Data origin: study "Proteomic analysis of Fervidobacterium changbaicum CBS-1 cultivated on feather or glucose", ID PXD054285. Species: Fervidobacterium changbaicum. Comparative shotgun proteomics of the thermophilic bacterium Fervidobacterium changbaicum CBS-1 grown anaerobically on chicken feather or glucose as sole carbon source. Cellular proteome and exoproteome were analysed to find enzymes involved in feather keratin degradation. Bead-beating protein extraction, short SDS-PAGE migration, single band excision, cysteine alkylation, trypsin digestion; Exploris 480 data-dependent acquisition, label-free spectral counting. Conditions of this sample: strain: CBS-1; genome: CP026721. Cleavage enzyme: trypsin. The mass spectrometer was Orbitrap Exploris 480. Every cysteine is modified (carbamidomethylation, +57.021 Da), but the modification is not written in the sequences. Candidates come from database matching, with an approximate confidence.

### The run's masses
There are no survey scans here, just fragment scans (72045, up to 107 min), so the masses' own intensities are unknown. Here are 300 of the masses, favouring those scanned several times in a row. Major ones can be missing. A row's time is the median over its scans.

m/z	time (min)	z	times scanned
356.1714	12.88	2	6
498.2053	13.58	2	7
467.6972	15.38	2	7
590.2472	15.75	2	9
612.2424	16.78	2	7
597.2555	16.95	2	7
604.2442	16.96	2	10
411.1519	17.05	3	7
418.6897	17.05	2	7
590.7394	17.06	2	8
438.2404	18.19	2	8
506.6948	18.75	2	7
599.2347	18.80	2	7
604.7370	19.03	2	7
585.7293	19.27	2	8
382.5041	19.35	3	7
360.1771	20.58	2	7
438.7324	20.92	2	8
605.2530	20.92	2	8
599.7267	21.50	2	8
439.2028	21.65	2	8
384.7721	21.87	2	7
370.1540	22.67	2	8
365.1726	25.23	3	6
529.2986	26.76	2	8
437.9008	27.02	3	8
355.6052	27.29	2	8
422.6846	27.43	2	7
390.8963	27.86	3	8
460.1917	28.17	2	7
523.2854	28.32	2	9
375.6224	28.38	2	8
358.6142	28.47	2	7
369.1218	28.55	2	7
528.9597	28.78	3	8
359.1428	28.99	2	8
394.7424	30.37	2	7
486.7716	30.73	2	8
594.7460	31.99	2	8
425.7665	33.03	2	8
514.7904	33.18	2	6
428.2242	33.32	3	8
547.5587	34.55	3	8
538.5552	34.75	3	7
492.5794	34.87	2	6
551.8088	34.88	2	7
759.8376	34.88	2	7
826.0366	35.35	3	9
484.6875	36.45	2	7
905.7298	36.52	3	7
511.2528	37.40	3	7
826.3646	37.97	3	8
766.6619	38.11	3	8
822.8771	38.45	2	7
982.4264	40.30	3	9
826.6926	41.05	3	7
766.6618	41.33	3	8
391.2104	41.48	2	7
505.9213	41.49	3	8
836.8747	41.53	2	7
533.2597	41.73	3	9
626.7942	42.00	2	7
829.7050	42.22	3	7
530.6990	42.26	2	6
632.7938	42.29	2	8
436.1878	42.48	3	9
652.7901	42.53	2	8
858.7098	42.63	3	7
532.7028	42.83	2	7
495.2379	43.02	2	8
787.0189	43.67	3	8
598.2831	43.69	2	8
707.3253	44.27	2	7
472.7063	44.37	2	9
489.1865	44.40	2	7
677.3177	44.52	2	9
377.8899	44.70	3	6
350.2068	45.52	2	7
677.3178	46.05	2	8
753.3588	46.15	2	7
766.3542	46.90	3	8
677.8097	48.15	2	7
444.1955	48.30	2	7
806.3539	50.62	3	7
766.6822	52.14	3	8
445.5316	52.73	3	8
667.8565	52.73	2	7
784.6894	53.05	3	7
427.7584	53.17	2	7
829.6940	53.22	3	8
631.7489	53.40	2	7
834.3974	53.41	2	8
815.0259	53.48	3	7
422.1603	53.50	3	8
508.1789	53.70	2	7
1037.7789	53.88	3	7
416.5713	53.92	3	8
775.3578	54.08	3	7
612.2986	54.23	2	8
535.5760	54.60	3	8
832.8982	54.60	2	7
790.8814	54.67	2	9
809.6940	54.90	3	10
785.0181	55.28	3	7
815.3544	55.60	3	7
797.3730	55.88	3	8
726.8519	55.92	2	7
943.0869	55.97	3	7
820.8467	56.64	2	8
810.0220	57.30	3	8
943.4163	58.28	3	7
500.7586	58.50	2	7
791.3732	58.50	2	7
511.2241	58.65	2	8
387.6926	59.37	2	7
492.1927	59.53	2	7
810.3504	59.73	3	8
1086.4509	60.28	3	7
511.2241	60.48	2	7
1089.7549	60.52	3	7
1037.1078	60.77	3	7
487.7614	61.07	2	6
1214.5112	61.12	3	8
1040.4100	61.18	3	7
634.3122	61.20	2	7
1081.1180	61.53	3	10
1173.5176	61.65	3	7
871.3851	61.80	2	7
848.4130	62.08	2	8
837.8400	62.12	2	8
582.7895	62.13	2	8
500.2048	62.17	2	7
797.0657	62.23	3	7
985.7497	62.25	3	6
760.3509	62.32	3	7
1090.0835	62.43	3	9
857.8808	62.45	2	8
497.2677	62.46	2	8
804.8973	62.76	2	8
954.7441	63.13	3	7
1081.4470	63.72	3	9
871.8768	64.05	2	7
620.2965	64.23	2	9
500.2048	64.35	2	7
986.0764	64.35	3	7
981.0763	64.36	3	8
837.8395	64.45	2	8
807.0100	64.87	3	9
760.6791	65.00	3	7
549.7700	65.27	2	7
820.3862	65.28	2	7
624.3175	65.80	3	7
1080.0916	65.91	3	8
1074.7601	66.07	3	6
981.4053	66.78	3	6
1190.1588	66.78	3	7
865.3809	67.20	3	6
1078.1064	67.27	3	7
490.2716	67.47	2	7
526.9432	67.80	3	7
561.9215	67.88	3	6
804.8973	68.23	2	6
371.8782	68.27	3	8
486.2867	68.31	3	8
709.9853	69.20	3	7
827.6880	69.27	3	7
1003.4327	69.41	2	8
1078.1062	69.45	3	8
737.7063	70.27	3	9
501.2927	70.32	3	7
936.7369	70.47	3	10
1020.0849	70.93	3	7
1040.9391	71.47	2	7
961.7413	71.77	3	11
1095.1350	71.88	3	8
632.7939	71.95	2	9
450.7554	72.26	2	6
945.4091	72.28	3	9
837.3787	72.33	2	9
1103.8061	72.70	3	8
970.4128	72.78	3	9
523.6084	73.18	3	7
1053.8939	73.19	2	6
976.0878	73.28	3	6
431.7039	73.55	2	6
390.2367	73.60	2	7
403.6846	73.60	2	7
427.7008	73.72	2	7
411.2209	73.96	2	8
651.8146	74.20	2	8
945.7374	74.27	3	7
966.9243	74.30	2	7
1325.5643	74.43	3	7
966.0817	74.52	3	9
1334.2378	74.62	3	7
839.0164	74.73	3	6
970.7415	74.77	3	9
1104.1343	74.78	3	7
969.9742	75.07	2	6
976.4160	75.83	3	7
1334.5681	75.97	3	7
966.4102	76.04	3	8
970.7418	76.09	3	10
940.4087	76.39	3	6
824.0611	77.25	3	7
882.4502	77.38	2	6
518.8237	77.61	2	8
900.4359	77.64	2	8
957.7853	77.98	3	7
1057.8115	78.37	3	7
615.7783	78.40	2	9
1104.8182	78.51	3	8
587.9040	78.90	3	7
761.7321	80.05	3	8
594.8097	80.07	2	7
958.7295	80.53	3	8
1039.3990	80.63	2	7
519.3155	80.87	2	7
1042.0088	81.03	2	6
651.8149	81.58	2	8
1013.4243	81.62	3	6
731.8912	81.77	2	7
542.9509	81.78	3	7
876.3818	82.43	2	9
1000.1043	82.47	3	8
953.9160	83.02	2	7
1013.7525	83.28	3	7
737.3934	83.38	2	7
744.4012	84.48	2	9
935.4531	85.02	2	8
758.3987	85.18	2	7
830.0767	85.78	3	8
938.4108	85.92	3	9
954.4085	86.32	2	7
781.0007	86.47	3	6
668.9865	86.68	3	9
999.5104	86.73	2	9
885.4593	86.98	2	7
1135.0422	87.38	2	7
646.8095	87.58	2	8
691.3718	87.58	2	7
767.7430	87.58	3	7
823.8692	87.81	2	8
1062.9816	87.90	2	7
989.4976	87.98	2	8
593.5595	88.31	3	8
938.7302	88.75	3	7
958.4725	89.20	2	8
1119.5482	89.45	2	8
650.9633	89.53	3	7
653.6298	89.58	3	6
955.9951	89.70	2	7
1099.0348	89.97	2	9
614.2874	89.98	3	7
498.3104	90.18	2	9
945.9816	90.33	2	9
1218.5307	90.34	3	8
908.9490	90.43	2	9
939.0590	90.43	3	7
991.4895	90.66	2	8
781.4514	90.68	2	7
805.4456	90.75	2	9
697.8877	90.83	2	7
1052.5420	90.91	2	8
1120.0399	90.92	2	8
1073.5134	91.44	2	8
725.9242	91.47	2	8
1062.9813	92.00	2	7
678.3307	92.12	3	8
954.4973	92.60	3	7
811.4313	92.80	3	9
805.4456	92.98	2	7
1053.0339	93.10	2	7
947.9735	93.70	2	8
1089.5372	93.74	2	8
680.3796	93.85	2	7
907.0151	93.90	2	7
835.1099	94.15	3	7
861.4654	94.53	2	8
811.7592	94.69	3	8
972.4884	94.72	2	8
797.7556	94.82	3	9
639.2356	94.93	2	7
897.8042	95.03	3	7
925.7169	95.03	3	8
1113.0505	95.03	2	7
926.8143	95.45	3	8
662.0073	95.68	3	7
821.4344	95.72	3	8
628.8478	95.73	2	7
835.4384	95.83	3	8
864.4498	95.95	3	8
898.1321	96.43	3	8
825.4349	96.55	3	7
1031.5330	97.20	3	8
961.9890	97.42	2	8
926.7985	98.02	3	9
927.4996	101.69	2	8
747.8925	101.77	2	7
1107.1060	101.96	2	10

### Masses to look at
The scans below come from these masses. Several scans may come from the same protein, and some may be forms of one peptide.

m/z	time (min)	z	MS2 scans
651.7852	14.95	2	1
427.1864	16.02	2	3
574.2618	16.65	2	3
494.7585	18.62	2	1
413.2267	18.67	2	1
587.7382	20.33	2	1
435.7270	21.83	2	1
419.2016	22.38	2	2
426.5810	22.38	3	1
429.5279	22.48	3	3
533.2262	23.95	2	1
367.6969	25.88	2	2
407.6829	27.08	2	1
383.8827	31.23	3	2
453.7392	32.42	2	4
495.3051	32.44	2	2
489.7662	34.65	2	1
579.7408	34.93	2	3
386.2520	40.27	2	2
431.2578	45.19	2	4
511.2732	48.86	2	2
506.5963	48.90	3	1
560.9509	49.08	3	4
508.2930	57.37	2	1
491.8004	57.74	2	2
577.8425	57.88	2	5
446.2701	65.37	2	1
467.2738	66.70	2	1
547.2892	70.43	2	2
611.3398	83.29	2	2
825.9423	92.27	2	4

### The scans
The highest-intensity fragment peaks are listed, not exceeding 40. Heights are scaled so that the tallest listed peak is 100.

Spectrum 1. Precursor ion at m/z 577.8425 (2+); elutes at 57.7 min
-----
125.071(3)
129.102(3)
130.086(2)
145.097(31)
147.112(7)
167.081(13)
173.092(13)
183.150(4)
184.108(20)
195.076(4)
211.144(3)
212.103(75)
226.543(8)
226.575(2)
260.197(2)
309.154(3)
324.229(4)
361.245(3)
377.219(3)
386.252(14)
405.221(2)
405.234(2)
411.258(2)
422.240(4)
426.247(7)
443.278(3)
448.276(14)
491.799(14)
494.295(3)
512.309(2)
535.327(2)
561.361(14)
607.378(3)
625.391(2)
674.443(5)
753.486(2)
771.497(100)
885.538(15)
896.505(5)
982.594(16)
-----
Fragment assignments: 129.10 (y1-H2O), 130.09 (y1-NH3), 145.10 (a2), 147.11 (y1), 173.09 (b2), 183.15 (int(PI-CO)), 184.11 (int(PN-CO)), 211.14 (int(PI)), 212.10 (int(PN)), 260.20 (y2), 309.15 (int(PNP)), 324.23 (int(PII)), 361.25 (y3), 386.25 (y7++), 411.26 (int(PIIS)), 422.24 (int(PNPI)), 443.28 (y8++), 448.28 (y4), 491.80 (y9++), 512.31 (int(PIIST)), 535.33 (int(PNPII)), 561.36 (y5), 625.39 (int(PIISTL)), 674.44 (y6), 753.49 (y7-H2O), 771.50 (y7), 885.54 (y8), 982.59 (y9)
Hits:
#1 TAPNPIISTLK: secure
From: 4Fe-4S dicluster domain-containing protein (CBS1_01715, A0ABX5QUE9)

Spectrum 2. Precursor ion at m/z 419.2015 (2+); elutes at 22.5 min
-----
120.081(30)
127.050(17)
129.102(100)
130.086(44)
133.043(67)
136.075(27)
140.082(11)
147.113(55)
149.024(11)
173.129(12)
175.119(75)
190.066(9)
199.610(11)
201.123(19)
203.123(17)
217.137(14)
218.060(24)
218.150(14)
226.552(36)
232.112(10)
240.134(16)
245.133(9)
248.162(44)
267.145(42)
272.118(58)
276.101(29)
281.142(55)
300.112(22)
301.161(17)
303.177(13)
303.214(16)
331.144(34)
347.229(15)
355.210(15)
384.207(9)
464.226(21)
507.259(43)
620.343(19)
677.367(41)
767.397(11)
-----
Fragment assignments: 129.10 (y1-H2O), 130.09 (y1-NH3), 133.04 (a1), 147.11 (y1), 190.07 (a2), 218.06 (b2), 248.16 (y2), 331.14 (b3), 347.23 (y3), 507.26 (y4), 620.34 (y5), 677.37 (y6)
Hits:
#1 CGLCVTK: secure
From: 4Fe-4S dicluster domain-containing protein (CBS1_01715, A0ABX5QUE9)

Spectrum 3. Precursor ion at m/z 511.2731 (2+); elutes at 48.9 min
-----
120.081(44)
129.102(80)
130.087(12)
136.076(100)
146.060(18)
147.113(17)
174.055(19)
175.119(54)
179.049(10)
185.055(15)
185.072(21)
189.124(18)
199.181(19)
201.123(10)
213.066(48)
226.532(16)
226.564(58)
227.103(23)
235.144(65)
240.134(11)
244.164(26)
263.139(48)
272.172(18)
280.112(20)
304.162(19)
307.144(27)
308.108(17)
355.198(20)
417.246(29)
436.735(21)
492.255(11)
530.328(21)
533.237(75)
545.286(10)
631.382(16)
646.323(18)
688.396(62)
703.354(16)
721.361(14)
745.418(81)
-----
Fragment assignments: 136.08 (immonium Y), 179.05 (y1), 235.14 (a2), 263.14 (b2), 307.14 (y2), 355.20 (int(PEK)), 533.24 (y4), 646.32 (y5)
Hits:
#1 YVIIPEKC: secure
From: 4Fe-4S dicluster domain-containing protein (CBS1_01715, A0ABX5QUE9)

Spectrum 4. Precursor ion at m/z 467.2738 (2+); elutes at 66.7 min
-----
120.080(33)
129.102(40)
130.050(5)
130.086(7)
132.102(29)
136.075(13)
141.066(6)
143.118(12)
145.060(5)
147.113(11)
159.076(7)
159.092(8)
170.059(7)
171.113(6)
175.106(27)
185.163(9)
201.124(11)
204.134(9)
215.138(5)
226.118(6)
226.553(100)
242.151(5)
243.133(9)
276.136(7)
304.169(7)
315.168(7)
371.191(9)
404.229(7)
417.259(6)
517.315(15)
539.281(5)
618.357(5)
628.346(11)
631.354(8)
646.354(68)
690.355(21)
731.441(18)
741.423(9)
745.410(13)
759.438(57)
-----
Fragment assignments: 120.08 (immonium F), 175.11 (y2), 242.15 (int(GAI)), 276.14 (int(FGA)), 315.17 (b6-NH3++), 371.19 (int(GAIE)), 404.23 (b4), 517.32 (b5), 618.36 (a6), 628.35 (b6-H2O), 646.35 (b6), 731.44 (a7), 741.42 (b7-H2O), 759.44 (b7)
Hits:
#1 KFGAIELVG: secure
From: 4Fe-4S dicluster domain-containing protein (CBS1_01715, A0ABX5QUE9)

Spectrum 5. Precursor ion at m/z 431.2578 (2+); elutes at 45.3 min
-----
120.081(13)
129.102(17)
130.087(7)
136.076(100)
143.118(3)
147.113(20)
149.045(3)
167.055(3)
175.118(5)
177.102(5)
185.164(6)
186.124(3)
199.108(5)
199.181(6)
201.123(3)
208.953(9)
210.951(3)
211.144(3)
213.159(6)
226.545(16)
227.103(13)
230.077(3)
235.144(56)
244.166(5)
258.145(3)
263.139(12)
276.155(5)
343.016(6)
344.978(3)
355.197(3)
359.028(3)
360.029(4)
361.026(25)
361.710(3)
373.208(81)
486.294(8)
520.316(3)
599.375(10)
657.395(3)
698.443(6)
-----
Relative to scan 3, this peptide measures about 160.03 Da lighter. Recurring here: scan 3's b2. Shifted by that mass: that scan's y2 to 147.11 (y1 here), y4 to 373.21 (y3 here), y5 to 486.29 (y4 here).
Fragment assignments: 129.10 (y1-H2O), 130.09 (y1-NH3), 136.08 (immonium Y), 147.11 (y1), 185.16 (int(VI-CO)), 199.11 (int(PE-CO)), 211.14 (int(IP)), 213.16 (int(VI)), 227.10 (int(PE)), 235.14 (a2), 258.15 (y2-H2O), 263.14 (b2), 276.16 (y2), 355.20 (y3-H2O), 373.21 (y3), 486.29 (y4), 599.38 (y5), 698.44 (y6)
Hits:
#1 YVIIPEK: secure
From: 4Fe-4S dicluster domain-containing protein (CBS1_01715, A0ABX5QUE9)

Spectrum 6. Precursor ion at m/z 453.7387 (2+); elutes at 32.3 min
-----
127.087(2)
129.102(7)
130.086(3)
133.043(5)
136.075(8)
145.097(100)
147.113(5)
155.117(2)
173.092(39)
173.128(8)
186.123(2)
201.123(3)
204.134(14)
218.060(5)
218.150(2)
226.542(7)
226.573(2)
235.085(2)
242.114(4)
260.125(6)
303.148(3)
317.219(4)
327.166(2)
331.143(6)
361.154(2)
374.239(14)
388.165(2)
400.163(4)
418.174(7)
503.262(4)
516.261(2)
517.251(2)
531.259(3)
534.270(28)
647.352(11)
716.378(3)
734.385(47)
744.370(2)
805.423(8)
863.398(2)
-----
Fragment assignments: 129.10 (y1-H2O), 130.09 (y1-NH3), 133.04 (immonium C(cam)), 145.10 (a2), 147.11 (y1), 173.09 (b2), 173.13 (int(SL-CO)), 186.12 (y2-H2O), 201.12 (int(SL)), 204.13 (y2), 218.06 (int(CG)), 242.11 (b3-H2O), 260.13 (b3), 317.22 (y3), 331.14 (int(LCG)), 361.15 (int(SLC)), 374.24 (y4), 388.17 (int(CGLG)), 418.17 (int(SLCG)), 534.27 (y5), 647.35 (y6), 716.38 (y7-H2O), 734.39 (y7), 805.42 (y8)
Hits:
#1 TASLCGLGK: secure
From: 4Fe-4S dicluster domain-containing protein (CBS1_01715, A0ABX5QUE9)

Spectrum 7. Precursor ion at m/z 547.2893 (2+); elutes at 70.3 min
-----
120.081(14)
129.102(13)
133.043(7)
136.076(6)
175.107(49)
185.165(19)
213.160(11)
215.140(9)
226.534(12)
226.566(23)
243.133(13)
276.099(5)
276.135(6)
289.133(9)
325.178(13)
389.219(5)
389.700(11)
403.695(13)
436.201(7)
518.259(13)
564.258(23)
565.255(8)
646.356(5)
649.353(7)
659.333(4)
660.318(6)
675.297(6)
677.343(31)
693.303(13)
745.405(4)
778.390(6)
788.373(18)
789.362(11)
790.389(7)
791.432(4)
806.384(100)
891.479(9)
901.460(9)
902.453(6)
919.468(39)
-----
Compared with scan 4, this peptide measures about 160.03 Da heavier. Shared peaks include scan 4's y2. Moved by the same mass: that scan's b4 to 564.26 (b5 here), b5 to 677.34 (b6 here), b6 to 806.38 (b7 here), b7 to 919.47 (b8 here).
Fragment assignments: 120.08 (immonium F), 133.04 (a1), 175.11 (y2), 185.17 (int(LV-CO)), 213.16 (int(LV)), 215.14 (int(IE-CO)), 243.13 (int(IE)), 276.14 (int(FGA)), 289.13 (b2), 389.22 (int(FGAI)), 403.70 (b7++), 436.20 (b3), 564.26 (b5), 659.33 (b6-H2O), 660.32 (b6-NH3), 677.34 (b6), 778.39 (a7), 788.37 (b7-H2O), 789.36 (b7-NH3), 806.38 (b7), 891.48 (a8), 901.46 (b8-H2O), 919.47 (b8)
Hits:
#1 CKFGAIELVG: secure
From: 4Fe-4S dicluster domain-containing protein (CBS1_01715, A0ABX5QUE9)

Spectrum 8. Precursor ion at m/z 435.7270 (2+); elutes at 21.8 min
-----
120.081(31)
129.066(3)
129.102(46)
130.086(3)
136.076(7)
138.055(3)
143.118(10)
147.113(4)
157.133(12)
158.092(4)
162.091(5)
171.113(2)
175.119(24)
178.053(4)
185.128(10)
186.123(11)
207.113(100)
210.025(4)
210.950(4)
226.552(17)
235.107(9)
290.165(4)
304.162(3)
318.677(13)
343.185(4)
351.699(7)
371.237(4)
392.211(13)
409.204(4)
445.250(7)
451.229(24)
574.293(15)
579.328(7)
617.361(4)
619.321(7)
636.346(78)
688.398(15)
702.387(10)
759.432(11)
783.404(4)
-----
Fragment assignments: 120.08 (immonium F), 158.09 (y1-NH3), 175.12 (y1), 186.12 (int(GK)), 207.11 (a2), 235.11 (b2), 290.17 (y4++), 304.16 (y2), 318.68 (y5++), 392.21 (y6++), 451.23 (y3), 579.33 (y4), 619.32 (y5-NH3), 636.35 (y5)
Hits:
#1 SFGKFER: secure
From: Hsp20/alpha crystallin family protein (CBS1_01060, A0ABX5QPZ0)

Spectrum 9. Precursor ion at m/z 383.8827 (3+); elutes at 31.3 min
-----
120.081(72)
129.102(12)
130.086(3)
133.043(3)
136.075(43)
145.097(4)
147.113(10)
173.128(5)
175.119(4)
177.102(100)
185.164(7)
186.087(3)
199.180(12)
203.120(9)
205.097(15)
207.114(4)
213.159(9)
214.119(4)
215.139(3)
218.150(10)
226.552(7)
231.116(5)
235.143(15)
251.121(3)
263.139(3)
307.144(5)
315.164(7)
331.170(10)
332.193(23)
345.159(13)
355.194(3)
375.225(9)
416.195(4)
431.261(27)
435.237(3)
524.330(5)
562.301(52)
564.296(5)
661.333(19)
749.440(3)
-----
Against scan 3, the neutral mass is about 128.09 Da heavier. Recurring here: scan 3's b2. Moved by the same mass: that scan's y1 to 307.14 (y2 here), y2 to 435.24 (y3 here), y4 to 661.33 (y5 here).
Fragment assignments: 129.10 (y1-H2O), 130.09 (y1-NH3), 133.04 (immonium C(cam)), 136.08 (immonium Y), 147.11 (y1), 235.14 (a2), 263.14 (b2), 307.14 (y2), 331.17 (y5++), 435.24 (y3), 661.33 (y5)
Hits:
#1 YVIIPEKCK: secure
From: 4Fe-4S dicluster domain-containing protein (CBS1_01715, A0ABX5QUE9)

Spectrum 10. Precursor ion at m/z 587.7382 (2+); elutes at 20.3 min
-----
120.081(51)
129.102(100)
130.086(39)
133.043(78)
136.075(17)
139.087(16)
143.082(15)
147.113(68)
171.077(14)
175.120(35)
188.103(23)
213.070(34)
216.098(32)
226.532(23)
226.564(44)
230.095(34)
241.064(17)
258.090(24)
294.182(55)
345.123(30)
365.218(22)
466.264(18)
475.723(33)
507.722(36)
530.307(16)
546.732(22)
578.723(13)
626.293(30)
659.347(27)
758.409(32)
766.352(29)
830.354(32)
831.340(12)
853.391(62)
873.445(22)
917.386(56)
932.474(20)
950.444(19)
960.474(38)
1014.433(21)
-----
Fragment assignments: 120.08 (immonium F), 129.10 (y1-H2O), 130.09 (y1-NH3), 133.04 (a1), 147.11 (y1), 230.10 (a2), 258.09 (b2), 294.18 (y2), 345.12 (b3), 365.22 (y3), 466.26 (y4), 475.72 (y9-CH4SO++), 507.72 (y9++), 626.29 (y5), 766.35 (y7-CH4SO), 830.35 (y7), 853.39 (y8-CH4SO), 917.39 (y8), 950.44 (y9-CH4SO), 1014.43 (y9)
Hits:
#1 CPSGM(+15.99)CTAFK: secure
From: 4Fe-4S dicluster domain-containing protein (CBS1_01715, A0ABX5QUE9)
Likely also present: NTSDVEQINR, 2+, precursor 588.29. Ions: 175.12 (y1), 216.10 (b2), 530.31 (y4), 659.35 (y5), 758.41 (y6), 873.45 (y7), 960.47 (y8)

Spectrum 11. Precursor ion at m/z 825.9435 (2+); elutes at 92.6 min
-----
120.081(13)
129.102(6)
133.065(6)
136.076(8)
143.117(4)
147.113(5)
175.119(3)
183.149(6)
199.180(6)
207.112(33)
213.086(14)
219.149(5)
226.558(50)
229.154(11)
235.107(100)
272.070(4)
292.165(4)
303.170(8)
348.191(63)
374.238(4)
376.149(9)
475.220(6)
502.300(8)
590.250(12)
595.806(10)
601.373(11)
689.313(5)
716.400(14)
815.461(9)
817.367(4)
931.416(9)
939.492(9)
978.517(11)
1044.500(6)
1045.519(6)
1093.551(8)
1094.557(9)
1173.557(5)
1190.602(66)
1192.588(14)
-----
Fragment assignments: 120.08 (immonium F), 129.10 (y1-H2O), 136.08 (immonium Y), 147.11 (y1), 207.11 (a2), 213.09 (int(PD)), 235.11 (b2), 348.19 (b3), 374.24 (y3), 376.15 (int(PDY)), 475.22 (int(PDYV)), 502.30 (y4), 595.81 (y10++), 689.31 (int(PDYVDV)), 815.46 (y7), 978.52 (y8), 1093.55 (y9), 1094.56 (y9 iso1), 1190.60 (y10)
Hits:
#1 SFLLPDYVDVQNIK: secure
From: Hsp20/alpha crystallin family protein (CBS1_01060, A0ABX5QPZ0)

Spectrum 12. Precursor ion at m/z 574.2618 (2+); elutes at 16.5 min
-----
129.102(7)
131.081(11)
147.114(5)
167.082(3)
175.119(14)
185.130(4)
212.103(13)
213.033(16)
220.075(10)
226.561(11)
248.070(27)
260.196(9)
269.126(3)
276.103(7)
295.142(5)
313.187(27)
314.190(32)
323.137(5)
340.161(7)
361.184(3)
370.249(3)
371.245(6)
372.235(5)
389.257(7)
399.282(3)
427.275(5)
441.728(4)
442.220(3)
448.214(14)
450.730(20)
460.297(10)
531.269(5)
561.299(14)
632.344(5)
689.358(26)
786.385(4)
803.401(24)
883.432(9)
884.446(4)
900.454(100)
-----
Fragment assignments: 175.12 (y1), 185.13 (int(AI)), 212.10 (int(PN)), 220.08 (a2), 248.07 (b2), 269.13 (int(PNG)), 340.16 (int(PNGA)), 361.18 (y3), 441.73 (y9-H2O++), 442.22 (y9-NH3++), 448.21 (y4), 450.73 (y9++), 561.30 (y5), 689.36 (y7), 803.40 (y8), 883.43 (y9-NH3), 900.45 (y9)
Hits:
#1 SCPNGAISGER: secure
From: 4Fe-4S dicluster domain-containing protein (CBS1_01715, A0ABX5QUE9)

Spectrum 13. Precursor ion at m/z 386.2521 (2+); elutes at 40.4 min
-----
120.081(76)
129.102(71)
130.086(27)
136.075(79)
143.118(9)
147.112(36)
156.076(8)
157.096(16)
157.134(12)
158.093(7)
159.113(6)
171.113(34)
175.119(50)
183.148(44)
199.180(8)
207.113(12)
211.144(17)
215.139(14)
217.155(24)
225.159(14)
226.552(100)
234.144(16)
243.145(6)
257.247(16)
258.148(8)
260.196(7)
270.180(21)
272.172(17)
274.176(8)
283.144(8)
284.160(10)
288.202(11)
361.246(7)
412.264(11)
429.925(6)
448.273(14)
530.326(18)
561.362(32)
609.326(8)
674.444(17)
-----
Against scan 1, this peptide measures about 383.18 Da lighter. The peaks in common include scan 1's y1, y2, y3, y4, y5 and y6.
Fragment assignments: 129.10 (y1-H2O), 130.09 (y1-NH3), 147.11 (y1), 183.15 (a2), 211.14 (b2), 260.20 (y2), 361.25 (y3), 448.27 (y4), 561.36 (y5), 674.44 (y6)
Hits:
#1 PIISTLK: secure
From: 4Fe-4S dicluster domain-containing protein (CBS1_01715, A0ABX5QUE9)

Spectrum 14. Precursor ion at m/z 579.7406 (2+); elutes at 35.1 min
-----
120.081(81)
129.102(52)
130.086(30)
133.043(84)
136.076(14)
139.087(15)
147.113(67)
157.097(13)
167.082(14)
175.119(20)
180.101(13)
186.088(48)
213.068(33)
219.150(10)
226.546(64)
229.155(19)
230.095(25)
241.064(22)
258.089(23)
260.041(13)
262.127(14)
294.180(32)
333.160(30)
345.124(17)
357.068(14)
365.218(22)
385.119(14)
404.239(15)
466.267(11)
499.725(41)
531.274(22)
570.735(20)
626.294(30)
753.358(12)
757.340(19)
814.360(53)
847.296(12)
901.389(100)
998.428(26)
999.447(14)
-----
Relative to scan 10, the neutral mass is about 16.00 Da lighter. Shared peaks include scan 10's b2, b3, y1, y2, y3, y4 and y5. Shifted by that mass, divided by the ion's charge: that scan's y7 to 814.36, y8 to 901.39, y9 to 998.43, y9++ to 499.73.
Fragment assignments: 120.08 (immonium F), 129.10 (y1-H2O), 130.09 (y1-NH3), 133.04 (a1), 147.11 (y1), 230.10 (a2), 258.09 (b2), 294.18 (y2), 345.12 (b3), 365.22 (y3), 466.27 (y4), 499.73 (y9++), 570.74 (precursor-H2O++), 626.29 (y5), 757.34 (y6), 814.36 (y7), 847.30 (b8-H2O), 901.39 (y8), 998.43 (y9)
Hits:
#1 CPSGMCTAFK: secure
From: 4Fe-4S dicluster domain-containing protein (CBS1_01715, A0ABX5QUE9)

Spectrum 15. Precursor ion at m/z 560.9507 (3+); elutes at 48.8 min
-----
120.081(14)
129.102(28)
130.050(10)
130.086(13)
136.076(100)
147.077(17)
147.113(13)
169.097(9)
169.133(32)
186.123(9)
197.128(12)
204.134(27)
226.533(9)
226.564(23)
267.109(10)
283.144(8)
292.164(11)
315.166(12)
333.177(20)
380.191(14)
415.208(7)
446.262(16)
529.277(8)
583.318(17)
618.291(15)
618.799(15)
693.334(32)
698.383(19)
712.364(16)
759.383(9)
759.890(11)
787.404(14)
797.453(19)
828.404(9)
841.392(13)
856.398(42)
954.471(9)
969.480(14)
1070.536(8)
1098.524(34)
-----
Fragment assignments: 120.08 (immonium F), 129.10 (y1-H2O), 130.09 (y1-NH3), 136.08 (immonium Y), 147.11 (y1), 186.12 (y2-H2O), 204.13 (y2), 267.11 (int(EH)), 283.14 (a2), 292.16 (y5++), 315.17 (y3-H2O), 333.18 (y3), 380.19 (int(IEH)), 446.26 (y4), 583.32 (y5), 618.29 (b9++), 693.33 (b5), 712.36 (y6), 759.38 (y12++), 759.89 (y12++ iso1), 828.40 (a6), 856.40 (b6), 969.48 (b7), 1098.52 (b8)
Hits:
#1 YFRPEYIEHIEGK: secure
From: 4Fe-4S dicluster domain-containing protein (CBS1_01715, A0ABX5QUE9)

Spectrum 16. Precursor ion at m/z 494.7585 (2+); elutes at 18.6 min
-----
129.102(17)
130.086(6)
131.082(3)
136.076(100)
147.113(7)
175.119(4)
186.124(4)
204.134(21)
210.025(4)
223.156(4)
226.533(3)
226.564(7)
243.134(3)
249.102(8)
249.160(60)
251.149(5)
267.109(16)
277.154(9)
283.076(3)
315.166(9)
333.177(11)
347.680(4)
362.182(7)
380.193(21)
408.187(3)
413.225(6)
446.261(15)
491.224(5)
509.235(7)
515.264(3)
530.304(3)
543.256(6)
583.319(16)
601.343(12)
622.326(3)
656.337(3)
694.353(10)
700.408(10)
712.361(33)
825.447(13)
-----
Compared with scan 15, this peptide measures about 692.33 Da lighter. Shared peaks include that scan's y1, y2, y3, y4, y5 and y6. Shifted by that mass, divided by the ion's charge: scan 15's b7 to 277.15 (b2 here), y12++ to 413.23 (y7++ here).
Fragment assignments: 129.10 (y1-H2O), 130.09 (y1-NH3), 136.08 (immonium Y), 147.11 (y1), 186.12 (y2-H2O), 204.13 (y2), 223.16 (int(HI-CO)), 243.13 (int(IE)), 249.16 (a2), 251.15 (int(HI)), 267.11 (int(EH)), 277.15 (b2), 315.17 (y3-H2O), 333.18 (y3), 347.68 (y6-H2O++), 362.18 (int(IEH-H2O)), 380.19 (int(IEH)), 413.23 (y7++), 446.26 (y4), 509.24 (int(EHIE)), 515.26 (a4), 543.26 (b4), 583.32 (y5), 656.34 (b5), 694.35 (y6-H2O), 712.36 (y6), 825.45 (y7)
Hits:
#1 YIEHIEGK: secure
From: 4Fe-4S dicluster domain-containing protein (CBS1_01715, A0ABX5QUE9)

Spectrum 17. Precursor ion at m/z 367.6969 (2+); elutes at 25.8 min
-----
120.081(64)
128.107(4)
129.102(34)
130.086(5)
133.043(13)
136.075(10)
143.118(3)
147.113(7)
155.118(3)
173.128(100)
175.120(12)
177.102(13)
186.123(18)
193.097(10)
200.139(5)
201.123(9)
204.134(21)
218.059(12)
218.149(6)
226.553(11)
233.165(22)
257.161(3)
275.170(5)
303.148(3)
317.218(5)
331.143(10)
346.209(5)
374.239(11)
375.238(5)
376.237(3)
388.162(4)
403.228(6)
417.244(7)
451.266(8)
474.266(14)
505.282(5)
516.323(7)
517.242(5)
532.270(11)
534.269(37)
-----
Compared with scan 6, the neutral mass is about 172.08 Da lighter. Shared peaks include that scan's y1, y2, y3, y4 and y5.
Fragment assignments: 129.10 (y1-H2O), 130.09 (y1-NH3), 133.04 (immonium C(cam)), 147.11 (y1), 173.13 (a2), 186.12 (y2-H2O), 201.12 (b2), 204.13 (y2), 317.22 (y3), 331.14 (int(LCG)), 374.24 (y4), 388.16 (int(CGLG)), 517.24 (y5-NH3), 534.27 (y5)
Hits:
#1 SLCGLGK: secure
From: 4Fe-4S dicluster domain-containing protein (CBS1_01715, A0ABX5QUE9)

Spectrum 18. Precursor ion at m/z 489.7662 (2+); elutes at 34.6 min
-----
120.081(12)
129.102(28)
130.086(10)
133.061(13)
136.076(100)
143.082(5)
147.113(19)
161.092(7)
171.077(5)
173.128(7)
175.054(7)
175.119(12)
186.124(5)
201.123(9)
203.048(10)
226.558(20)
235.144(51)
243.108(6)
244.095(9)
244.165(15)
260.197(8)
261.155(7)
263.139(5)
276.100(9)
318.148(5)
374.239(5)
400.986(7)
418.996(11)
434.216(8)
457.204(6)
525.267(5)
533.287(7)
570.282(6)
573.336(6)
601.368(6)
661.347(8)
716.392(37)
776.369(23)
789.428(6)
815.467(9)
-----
Relative to scan 11, this peptide measures about 672.35 Da lighter. Recurring here: scan 11's y1, y3 and y7.
Fragment assignments: 129.10 (y1-H2O), 130.09 (y1-NH3), 136.08 (immonium Y), 147.11 (y1), 235.14 (a2), 243.11 (int(QN)), 260.20 (y2), 263.14 (b2), 374.24 (y3), 457.20 (int(DVQN)), 601.37 (y5), 716.39 (y6), 815.47 (y7)
Hits:
#1 YVDVQNIK: secure
From: Hsp20/alpha crystallin family protein (CBS1_01060, A0ABX5QPZ0)

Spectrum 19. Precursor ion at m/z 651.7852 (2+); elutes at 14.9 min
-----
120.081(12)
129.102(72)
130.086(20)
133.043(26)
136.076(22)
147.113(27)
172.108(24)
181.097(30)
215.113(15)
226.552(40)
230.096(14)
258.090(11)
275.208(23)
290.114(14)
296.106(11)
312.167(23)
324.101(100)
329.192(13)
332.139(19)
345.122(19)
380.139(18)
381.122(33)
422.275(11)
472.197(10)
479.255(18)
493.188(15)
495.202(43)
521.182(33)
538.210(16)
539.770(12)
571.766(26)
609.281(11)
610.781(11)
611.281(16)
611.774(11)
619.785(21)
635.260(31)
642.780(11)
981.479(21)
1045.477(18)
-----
Relative to scan 10, this peptide measures about 128.09 Da heavier. Shared peaks include that scan's b2, b3 and y1. Shifted by that mass, divided by the ion's charge: scan 10's y2 to 422.28 (y3 here), y8 to 1045.48 (y9 here), y9++ to 571.77 (y10++ here).
Fragment assignments: 120.08 (immonium F), 129.10 (y1-H2O), 130.09 (y1-NH3), 133.04 (a1), 147.11 (y1), 230.10 (a2), 258.09 (b2), 275.21 (y2), 345.12 (b3), 422.28 (y3), 539.77 (y10-CH4SO++), 571.77 (y10++), 619.79 (precursor-CH4SO++), 642.78 (precursor-H2O++), 981.48 (y9-CH4SO), 1045.48 (y9)
Hits:
#1 CPSGM(+15.99)CTAFKK: secure
From: 4Fe-4S dicluster domain-containing protein (CBS1_01715, A0ABX5QUE9)

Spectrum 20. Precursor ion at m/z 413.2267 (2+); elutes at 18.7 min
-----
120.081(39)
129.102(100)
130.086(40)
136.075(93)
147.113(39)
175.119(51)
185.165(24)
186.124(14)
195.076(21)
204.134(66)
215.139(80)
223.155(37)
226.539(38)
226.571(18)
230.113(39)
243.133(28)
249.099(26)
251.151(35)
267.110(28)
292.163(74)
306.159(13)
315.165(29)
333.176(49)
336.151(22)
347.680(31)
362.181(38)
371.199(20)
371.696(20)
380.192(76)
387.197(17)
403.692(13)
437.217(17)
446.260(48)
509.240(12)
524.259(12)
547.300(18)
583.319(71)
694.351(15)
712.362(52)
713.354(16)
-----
Relative to scan 16, this peptide measures about 163.06 Da lighter. Shared peaks include scan 16's y1, y2, y3, y4, y5 and y6. Shifted by that mass: scan 16's b4 to 380.19 (b3 here).
Fragment assignments: 129.10 (y1-H2O), 130.09 (y1-NH3), 147.11 (y1), 186.12 (y2-H2O), 204.13 (y2), 215.14 (a2), 223.16 (int(HI-CO)), 243.13 (b2), 249.10 (int(EH-H2O)), 251.15 (int(HI)), 267.11 (int(EH)), 292.16 (y5++), 315.17 (y3-H2O), 333.18 (y3), 347.68 (y6-H2O++), 362.18 (b3-H2O), 380.19 (b3), 437.22 (int(HIEG)), 446.26 (y4), 583.32 (y5), 694.35 (y6-H2O), 712.36 (y6)
Hits:
#1 IEHIEGK: secure
From: 4Fe-4S dicluster domain-containing protein (CBS1_01715, A0ABX5QUE9)

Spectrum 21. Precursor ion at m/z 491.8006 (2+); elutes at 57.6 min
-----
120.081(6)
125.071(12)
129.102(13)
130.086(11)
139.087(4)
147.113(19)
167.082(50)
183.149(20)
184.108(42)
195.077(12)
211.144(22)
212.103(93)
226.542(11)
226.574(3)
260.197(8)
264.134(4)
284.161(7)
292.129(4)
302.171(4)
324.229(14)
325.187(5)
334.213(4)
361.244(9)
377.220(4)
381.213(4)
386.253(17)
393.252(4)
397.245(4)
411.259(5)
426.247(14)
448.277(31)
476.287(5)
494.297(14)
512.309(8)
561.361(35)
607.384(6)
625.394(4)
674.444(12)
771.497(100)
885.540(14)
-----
Relative to scan 1, the neutral mass is about 172.08 Da lighter. The peaks in common include that scan's y2, y3, y4, y5, y6, y7, y7++ and y8.
Fragment assignments: 129.10 (y1-H2O), 130.09 (y1-NH3), 147.11 (y1), 183.15 (int(PI-CO)), 184.11 (a2), 195.08 (b2-NH3), 211.14 (int(PI)), 212.10 (b2), 260.20 (y2), 284.16 (int(IST-H2O)), 292.13 (b3-NH3), 302.17 (int(IST)), 324.23 (int(PII)), 325.19 (int(NPI)), 361.24 (y3), 386.25 (y7++), 411.26 (int(PIIS)), 448.28 (y4), 512.31 (int(PIIST)), 561.36 (y5), 625.39 (int(PIISTL)), 674.44 (y6), 771.50 (y7), 885.54 (y8)
Hits:
#1 PNPIISTLK: secure
From: 4Fe-4S dicluster domain-containing protein (CBS1_01715, A0ABX5QUE9)

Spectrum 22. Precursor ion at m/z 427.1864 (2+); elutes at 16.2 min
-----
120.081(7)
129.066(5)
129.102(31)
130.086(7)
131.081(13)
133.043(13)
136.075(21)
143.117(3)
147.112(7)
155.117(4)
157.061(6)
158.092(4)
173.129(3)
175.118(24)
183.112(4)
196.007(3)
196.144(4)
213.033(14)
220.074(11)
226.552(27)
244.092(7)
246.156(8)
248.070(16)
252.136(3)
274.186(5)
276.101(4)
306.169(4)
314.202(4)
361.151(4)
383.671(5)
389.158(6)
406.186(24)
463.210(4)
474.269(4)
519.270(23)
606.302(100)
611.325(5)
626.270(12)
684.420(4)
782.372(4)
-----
Fragment assignments: 133.04 (immonium C(cam)), 158.09 (y1-NH3), 175.12 (y1), 220.07 (a2), 246.16 (y2), 248.07 (b2), 361.15 (int(CSL)), 383.67 (y6++), 389.16 (y3-NH3), 406.19 (y3), 519.27 (y4), 606.30 (y5)
Hits:
#1 SCSLCAR: secure
From: 4Fe-4S dicluster domain-containing protein (CBS1_01715, A0ABX5QUE9)

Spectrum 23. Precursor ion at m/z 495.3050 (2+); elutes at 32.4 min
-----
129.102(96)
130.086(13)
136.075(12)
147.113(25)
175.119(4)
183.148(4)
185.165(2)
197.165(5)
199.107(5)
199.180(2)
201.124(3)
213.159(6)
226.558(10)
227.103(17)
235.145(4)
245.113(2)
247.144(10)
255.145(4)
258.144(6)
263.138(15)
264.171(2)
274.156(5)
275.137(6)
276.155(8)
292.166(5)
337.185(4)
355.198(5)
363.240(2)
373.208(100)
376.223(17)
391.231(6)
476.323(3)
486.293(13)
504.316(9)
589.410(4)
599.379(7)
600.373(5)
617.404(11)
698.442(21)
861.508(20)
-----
Against scan 5, the neutral mass is about 128.09 Da heavier. The peaks in common include that scan's y1, y2, y3, y4, y5 and y6. Moved by the same mass: scan 5's b2 to 391.23 (b3 here).
Fragment assignments: 129.10 (y1-H2O), 130.09 (y1-NH3), 136.08 (immonium Y), 147.11 (y1), 185.17 (int(VI-CO)), 199.11 (int(PE-CO)), 213.16 (int(VI)), 227.10 (int(PE)), 235.15 (int(YV-CO)), 258.14 (y2-H2O), 263.14 (int(YV)), 264.17 (a2), 274.16 (b2-H2O), 275.14 (b2-NH3), 276.16 (y2), 292.17 (b2), 355.20 (y3-H2O), 363.24 (a3), 373.21 (y3), 376.22 (int(YVI)), 391.23 (b3), 476.32 (a4), 486.29 (y4), 504.32 (b4), 589.41 (a5), 599.38 (y5), 600.37 (b5-NH3), 617.40 (b5), 698.44 (y6), 861.51 (y7)
Hits:
#1 KYVIIPEK: secure
From: 4Fe-4S dicluster domain-containing protein (CBS1_01715, A0ABX5QUE9)

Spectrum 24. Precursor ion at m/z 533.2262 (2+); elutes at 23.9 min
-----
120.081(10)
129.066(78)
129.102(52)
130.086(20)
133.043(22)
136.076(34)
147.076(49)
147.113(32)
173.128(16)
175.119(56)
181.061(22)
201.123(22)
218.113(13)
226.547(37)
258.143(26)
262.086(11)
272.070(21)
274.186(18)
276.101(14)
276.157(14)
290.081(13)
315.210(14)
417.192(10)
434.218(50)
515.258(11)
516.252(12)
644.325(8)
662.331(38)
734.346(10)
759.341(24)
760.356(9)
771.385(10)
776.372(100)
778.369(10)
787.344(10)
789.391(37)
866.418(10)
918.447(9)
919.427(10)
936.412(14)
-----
Fragment assignments: none
Hits: unassigned

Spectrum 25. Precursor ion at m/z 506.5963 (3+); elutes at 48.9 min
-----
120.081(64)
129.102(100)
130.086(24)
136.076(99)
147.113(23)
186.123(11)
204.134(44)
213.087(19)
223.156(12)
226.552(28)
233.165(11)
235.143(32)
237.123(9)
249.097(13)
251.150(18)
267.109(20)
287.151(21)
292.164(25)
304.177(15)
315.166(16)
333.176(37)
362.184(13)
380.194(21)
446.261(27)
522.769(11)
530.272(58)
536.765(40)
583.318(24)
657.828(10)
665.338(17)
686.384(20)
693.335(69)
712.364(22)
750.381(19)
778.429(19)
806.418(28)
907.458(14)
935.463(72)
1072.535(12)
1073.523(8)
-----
Against scan 15, this peptide measures about 163.06 Da lighter. Shared peaks include that scan's y1, y2, y3, y4, y5, y5++ and y6. Shifted by that mass, divided by the ion's charge: that scan's b5 to 530.27 (b4 here), b6 to 693.34 (b5 here), b7 to 806.42 (b6 here), b8 to 935.46 (b7 here), b9++ to 536.77 (b8++ here).
Fragment assignments: 120.08 (immonium F), 129.10 (y1-H2O), 130.09 (y1-NH3), 136.08 (immonium Y), 147.11 (y1), 186.12 (y2-H2O), 204.13 (y2), 223.16 (int(HI-CO)), 249.10 (int(EH-H2O)), 251.15 (int(HI)), 267.11 (int(EH)), 287.15 (b2-NH3), 292.16 (y5++), 304.18 (b2), 315.17 (y3-H2O), 333.18 (y3), 362.18 (int(IEH-H2O)), 380.19 (int(IEH)), 446.26 (y4), 530.27 (b4), 536.77 (b8++), 583.32 (y5), 657.83 (b10++), 665.34 (a5), 693.34 (b5), 712.36 (y6), 778.43 (a6), 806.42 (b6), 935.46 (b7)
Hits:
#1 FRPEYIEHIEGK: secure
From: 4Fe-4S dicluster domain-containing protein (CBS1_01715, A0ABX5QUE9)

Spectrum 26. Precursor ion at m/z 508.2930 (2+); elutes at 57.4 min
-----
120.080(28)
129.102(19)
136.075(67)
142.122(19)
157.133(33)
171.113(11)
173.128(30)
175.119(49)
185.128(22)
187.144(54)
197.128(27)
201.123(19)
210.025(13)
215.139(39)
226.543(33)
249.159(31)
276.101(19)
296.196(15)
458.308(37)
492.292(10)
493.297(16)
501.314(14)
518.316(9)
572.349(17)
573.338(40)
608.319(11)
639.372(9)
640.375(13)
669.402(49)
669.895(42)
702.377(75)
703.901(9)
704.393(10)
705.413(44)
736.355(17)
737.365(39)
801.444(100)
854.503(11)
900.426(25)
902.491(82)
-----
Fragment assignments: 171.11 (int(GI)), 173.13 (int(TV-CO)), 175.12 (y1), 187.14 (a2), 197.13 (b2-H2O), 201.12 (int(TV)), 215.14 (b2), 296.20 (b3-H2O), 458.31 (y4), 573.34 (y5), 702.38 (y6), 801.44 (y7), 902.49 (y8)
Hits:
#1 ITVEDGILR: secure
From: Hsp20/alpha crystallin family protein (CBS1_01060, A0ABX5QPZ0)
Likely also present: IAALRDITPAQVVR, 3+, precursor 508.31. Ions: 185.13 (b2), 501.31 (y4), 572.35 (y5), 640.38 (b6), 669.40 (y6), 854.50 (b8)

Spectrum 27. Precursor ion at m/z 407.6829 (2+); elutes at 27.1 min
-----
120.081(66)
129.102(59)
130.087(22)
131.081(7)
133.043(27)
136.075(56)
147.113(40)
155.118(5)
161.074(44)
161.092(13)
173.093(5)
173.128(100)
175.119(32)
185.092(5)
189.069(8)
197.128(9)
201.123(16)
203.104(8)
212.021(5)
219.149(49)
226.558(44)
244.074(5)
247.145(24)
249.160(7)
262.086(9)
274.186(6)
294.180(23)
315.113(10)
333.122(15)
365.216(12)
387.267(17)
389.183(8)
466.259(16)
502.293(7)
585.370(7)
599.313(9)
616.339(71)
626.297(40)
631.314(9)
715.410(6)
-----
Relative to scan 14, this peptide measures about 344.12 Da lighter. Shared peaks include that scan's y1, y2, y3 and y5.
Fragment assignments: 120.08 (immonium F), 129.10 (y1-H2O), 130.09 (y1-NH3), 133.04 (immonium C(cam)), 147.11 (y1), 161.07 (a2), 189.07 (b2), 294.18 (y2), 315.11 (int(CTA-H2O)), 333.12 (int(CTA)), 365.22 (y3), 626.30 (y5)
Hits:
#1 GMCTAFK: secure
From: 4Fe-4S dicluster domain-containing protein (CBS1_01715, A0ABX5QUE9)

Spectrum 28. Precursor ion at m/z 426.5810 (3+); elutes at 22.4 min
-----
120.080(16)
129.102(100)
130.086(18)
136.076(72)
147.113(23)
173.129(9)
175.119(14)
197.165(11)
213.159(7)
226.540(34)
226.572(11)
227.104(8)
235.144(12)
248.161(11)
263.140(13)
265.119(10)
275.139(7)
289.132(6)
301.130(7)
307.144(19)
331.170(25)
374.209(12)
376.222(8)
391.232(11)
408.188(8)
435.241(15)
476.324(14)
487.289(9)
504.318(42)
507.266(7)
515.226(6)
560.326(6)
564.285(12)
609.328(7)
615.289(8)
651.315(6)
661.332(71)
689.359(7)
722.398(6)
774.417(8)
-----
Compared with scan 9, this peptide measures about 128.09 Da heavier. Recurring here: that scan's y1, y2, y3, y5 and y5++. Moved by the same mass: scan 9's b2 to 391.23 (b3 here).
Fragment assignments: 129.10 (y1-H2O), 130.09 (y1-NH3), 136.08 (immonium Y), 147.11 (y1), 213.16 (int(VI)), 227.10 (int(PE)), 235.14 (int(YV-CO)), 263.14 (int(YV)), 275.14 (b2-NH3), 289.13 (y2-H2O), 307.14 (y2), 331.17 (y5++), 374.21 (b3-NH3), 376.22 (int(YVI)), 391.23 (b3), 435.24 (y3), 476.32 (a4), 487.29 (b4-NH3), 504.32 (b4), 515.23 (int(PEKC)), 564.29 (y4), 661.33 (y5), 774.42 (y6)
Hits:
#1 KYVIIPEKCK: secure
From: 4Fe-4S dicluster domain-containing protein (CBS1_01715, A0ABX5QUE9)

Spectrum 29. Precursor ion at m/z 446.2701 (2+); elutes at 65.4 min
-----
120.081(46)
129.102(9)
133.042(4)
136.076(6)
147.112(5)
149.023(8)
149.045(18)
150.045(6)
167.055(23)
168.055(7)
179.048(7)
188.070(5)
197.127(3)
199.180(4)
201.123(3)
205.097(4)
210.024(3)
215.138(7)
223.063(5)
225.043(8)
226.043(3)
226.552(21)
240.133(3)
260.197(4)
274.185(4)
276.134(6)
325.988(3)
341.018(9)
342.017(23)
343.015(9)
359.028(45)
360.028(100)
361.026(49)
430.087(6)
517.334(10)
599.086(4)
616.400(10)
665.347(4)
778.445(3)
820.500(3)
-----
Fragment assignments: 129.10 (y1-H2O), 147.11 (y1), 260.20 (y2), 276.13 (b2), 517.33 (y4), 616.40 (y5)
Hits:
#1 KM(+15.99)VEKIK: uncertain

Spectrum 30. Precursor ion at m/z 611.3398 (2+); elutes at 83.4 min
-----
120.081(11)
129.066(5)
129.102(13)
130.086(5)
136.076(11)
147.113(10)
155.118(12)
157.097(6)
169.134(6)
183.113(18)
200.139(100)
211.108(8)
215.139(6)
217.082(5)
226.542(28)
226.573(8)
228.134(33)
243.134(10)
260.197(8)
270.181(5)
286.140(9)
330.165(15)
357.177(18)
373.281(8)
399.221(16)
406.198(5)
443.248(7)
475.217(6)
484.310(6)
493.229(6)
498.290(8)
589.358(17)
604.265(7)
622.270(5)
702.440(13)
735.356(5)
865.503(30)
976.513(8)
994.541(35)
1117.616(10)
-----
Fragment assignments: 129.10 (y1-H2O), 130.09 (y1-NH3), 136.08 (immonium Y), 147.11 (y1), 200.14 (a2), 211.11 (b2-NH3), 215.14 (int(LE-CO)), 217.08 (int(SE)), 228.13 (b2), 243.13 (int(LE)), 260.20 (y2), 330.17 (int(LSE)), 357.18 (b3), 373.28 (y3), 406.20 (int(LEY)), 443.25 (int(LSEI)), 484.31 (y4-H2O), 493.23 (int(EYLS)), 589.36 (y5), 702.44 (y6), 865.50 (y7), 994.54 (y8)
Hits:
#1 NLEYLSEIIK: secure
From: 4Fe-4S dicluster domain-containing protein (CBS1_01715, A0ABX5QUE9)

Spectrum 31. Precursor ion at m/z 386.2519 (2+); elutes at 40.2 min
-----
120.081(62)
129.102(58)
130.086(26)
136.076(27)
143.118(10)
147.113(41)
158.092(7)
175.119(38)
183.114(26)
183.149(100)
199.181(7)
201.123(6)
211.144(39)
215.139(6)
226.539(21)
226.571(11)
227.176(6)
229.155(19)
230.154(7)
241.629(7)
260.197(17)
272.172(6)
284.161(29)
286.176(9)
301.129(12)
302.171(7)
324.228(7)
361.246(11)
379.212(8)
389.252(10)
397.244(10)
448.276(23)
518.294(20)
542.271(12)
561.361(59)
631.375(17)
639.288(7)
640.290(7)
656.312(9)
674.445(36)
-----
The same precursor as scan 13 and at about the same time. The peaks in common include that scan's b2, y1, y2, y3, y4, y5 and y6.
Fragment assignments: 129.10 (y1-H2O), 130.09 (y1-NH3), 147.11 (y1), 183.11 (int(IS-H2O)), 183.15 (a2), 199.18 (int(II-CO)), 201.12 (int(IS)), 211.14 (b2), 215.14 (int(TL)), 227.18 (int(II)), 260.20 (y2), 284.16 (int(IST-H2O)), 302.17 (int(IST)), 324.23 (b3), 361.25 (y3), 448.28 (y4), 561.36 (y5), 674.45 (y6)
Hits:
#1 PIISTLK: secure
From: 4Fe-4S dicluster domain-containing protein (CBS1_01715, A0ABX5QUE9)

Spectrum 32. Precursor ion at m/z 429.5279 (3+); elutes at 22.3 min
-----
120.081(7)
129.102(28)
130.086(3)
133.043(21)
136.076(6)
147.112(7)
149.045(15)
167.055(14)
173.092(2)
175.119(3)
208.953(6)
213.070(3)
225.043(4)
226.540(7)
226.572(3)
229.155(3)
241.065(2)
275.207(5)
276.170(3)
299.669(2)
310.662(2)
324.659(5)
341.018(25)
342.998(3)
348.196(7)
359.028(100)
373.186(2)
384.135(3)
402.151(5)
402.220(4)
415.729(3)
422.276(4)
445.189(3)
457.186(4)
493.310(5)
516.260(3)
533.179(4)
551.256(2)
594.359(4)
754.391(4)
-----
Against scan 19, the neutral mass is about 15.99 Da lighter. The peaks in common include scan 19's y1, y2 and y3.
Fragment assignments: 120.08 (immonium F), 129.10 (y1-H2O), 130.09 (y1-NH3), 133.04 (a1), 147.11 (y1), 275.21 (y2), 384.14 (b4-H2O), 422.28 (y3), 493.31 (y4), 533.18 (b5), 594.36 (y5), 754.39 (y6)
Hits:
#1 CPSGMCTAFKK: secure
From: 4Fe-4S dicluster domain-containing protein (CBS1_01715, A0ABX5QUE9)

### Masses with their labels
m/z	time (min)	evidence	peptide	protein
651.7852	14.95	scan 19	CPSGM(+15.99)CTAFKK	4Fe-4S dicluster domain-containing protein (A0ABX5QUE9)
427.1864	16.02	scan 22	SCSLCAR	4Fe-4S dicluster domain-containing protein (A0ABX5QUE9)
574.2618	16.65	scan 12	SCPNGAISGER	4Fe-4S dicluster domain-containing protein (A0ABX5QUE9)
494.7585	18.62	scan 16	YIEHIEGK	4Fe-4S dicluster domain-containing protein (A0ABX5QUE9)
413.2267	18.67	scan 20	IEHIEGK	4Fe-4S dicluster domain-containing protein (A0ABX5QUE9)
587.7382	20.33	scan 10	CPSGM(+15.99)CTAFK	4Fe-4S dicluster domain-containing protein (A0ABX5QUE9)
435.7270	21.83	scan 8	SFGKFER	Hsp20/alpha crystallin family protein (A0ABX5QPZ0)
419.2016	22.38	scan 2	CGLCVTK	4Fe-4S dicluster domain-containing protein (A0ABX5QUE9)
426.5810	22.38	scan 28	KYVIIPEKCK	4Fe-4S dicluster domain-containing protein (A0ABX5QUE9)
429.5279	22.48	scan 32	CPSGMCTAFKK	4Fe-4S dicluster domain-containing protein (A0ABX5QUE9)
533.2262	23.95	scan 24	unknown	-
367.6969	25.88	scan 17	SLCGLGK	4Fe-4S dicluster domain-containing protein (A0ABX5QUE9)
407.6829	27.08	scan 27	GMCTAFK	4Fe-4S dicluster domain-containing protein (A0ABX5QUE9)
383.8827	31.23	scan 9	YVIIPEKCK	4Fe-4S dicluster domain-containing protein (A0ABX5QUE9)
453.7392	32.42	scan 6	TASLCGLGK	4Fe-4S dicluster domain-containing protein (A0ABX5QUE9)
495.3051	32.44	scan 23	KYVIIPEK	4Fe-4S dicluster domain-containing protein (A0ABX5QUE9)
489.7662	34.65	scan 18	YVDVQNIK	Hsp20/alpha crystallin family protein (A0ABX5QPZ0)
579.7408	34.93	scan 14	CPSGMCTAFK	4Fe-4S dicluster domain-containing protein (A0ABX5QUE9)
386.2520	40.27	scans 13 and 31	PIISTLK	4Fe-4S dicluster domain-containing protein (A0ABX5QUE9)
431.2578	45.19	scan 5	YVIIPEK	4Fe-4S dicluster domain-containing protein (A0ABX5QUE9)
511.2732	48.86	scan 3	YVIIPEKC	4Fe-4S dicluster domain-containing protein (A0ABX5QUE9)
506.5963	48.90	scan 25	FRPEYIEHIEGK	4Fe-4S dicluster domain-containing protein (A0ABX5QUE9)
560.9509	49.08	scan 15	YFRPEYIEHIEGK	4Fe-4S dicluster domain-containing protein (A0ABX5QUE9)
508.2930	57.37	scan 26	ITVEDGILR	Hsp20/alpha crystallin family protein (A0ABX5QPZ0)
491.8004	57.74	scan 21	PNPIISTLK	4Fe-4S dicluster domain-containing protein (A0ABX5QUE9)
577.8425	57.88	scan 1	TAPNPIISTLK	4Fe-4S dicluster domain-containing protein (A0ABX5QUE9)
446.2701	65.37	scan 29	KM(+15.99)VEKIK (uncertain)	-
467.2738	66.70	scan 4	KFGAIELVG	4Fe-4S dicluster domain-containing protein (A0ABX5QUE9)
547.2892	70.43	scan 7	CKFGAIELVG	4Fe-4S dicluster domain-containing protein (A0ABX5QUE9)
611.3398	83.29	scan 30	NLEYLSEIIK	4Fe-4S dicluster domain-containing protein (A0ABX5QUE9)
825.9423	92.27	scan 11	SFLLPDYVDVQNIK	Hsp20/alpha crystallin family protein (A0ABX5QPZ0)

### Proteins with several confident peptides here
- Scans 1, 2, 3, 4, 5, 6, 7, 9, 10, 12, 13, 14, 15, 16, 17, 19, 20, 21, 22, 23, 25, 27, 28, 30, 31 and 32: 23 peptides of 4Fe-4S dicluster domain-containing protein (CBS1_01715, A0ABX5QUE9). These scans cover residues 514-594 and 608-624 of its 624 residues.
- Scans 8, 11, 18 and 26: 4 peptides of Hsp20/alpha crystallin family protein (CBS1_01060, A0ABX5QPZ0). These scans cover residues 65-73 and 95-115 of its 142 residues.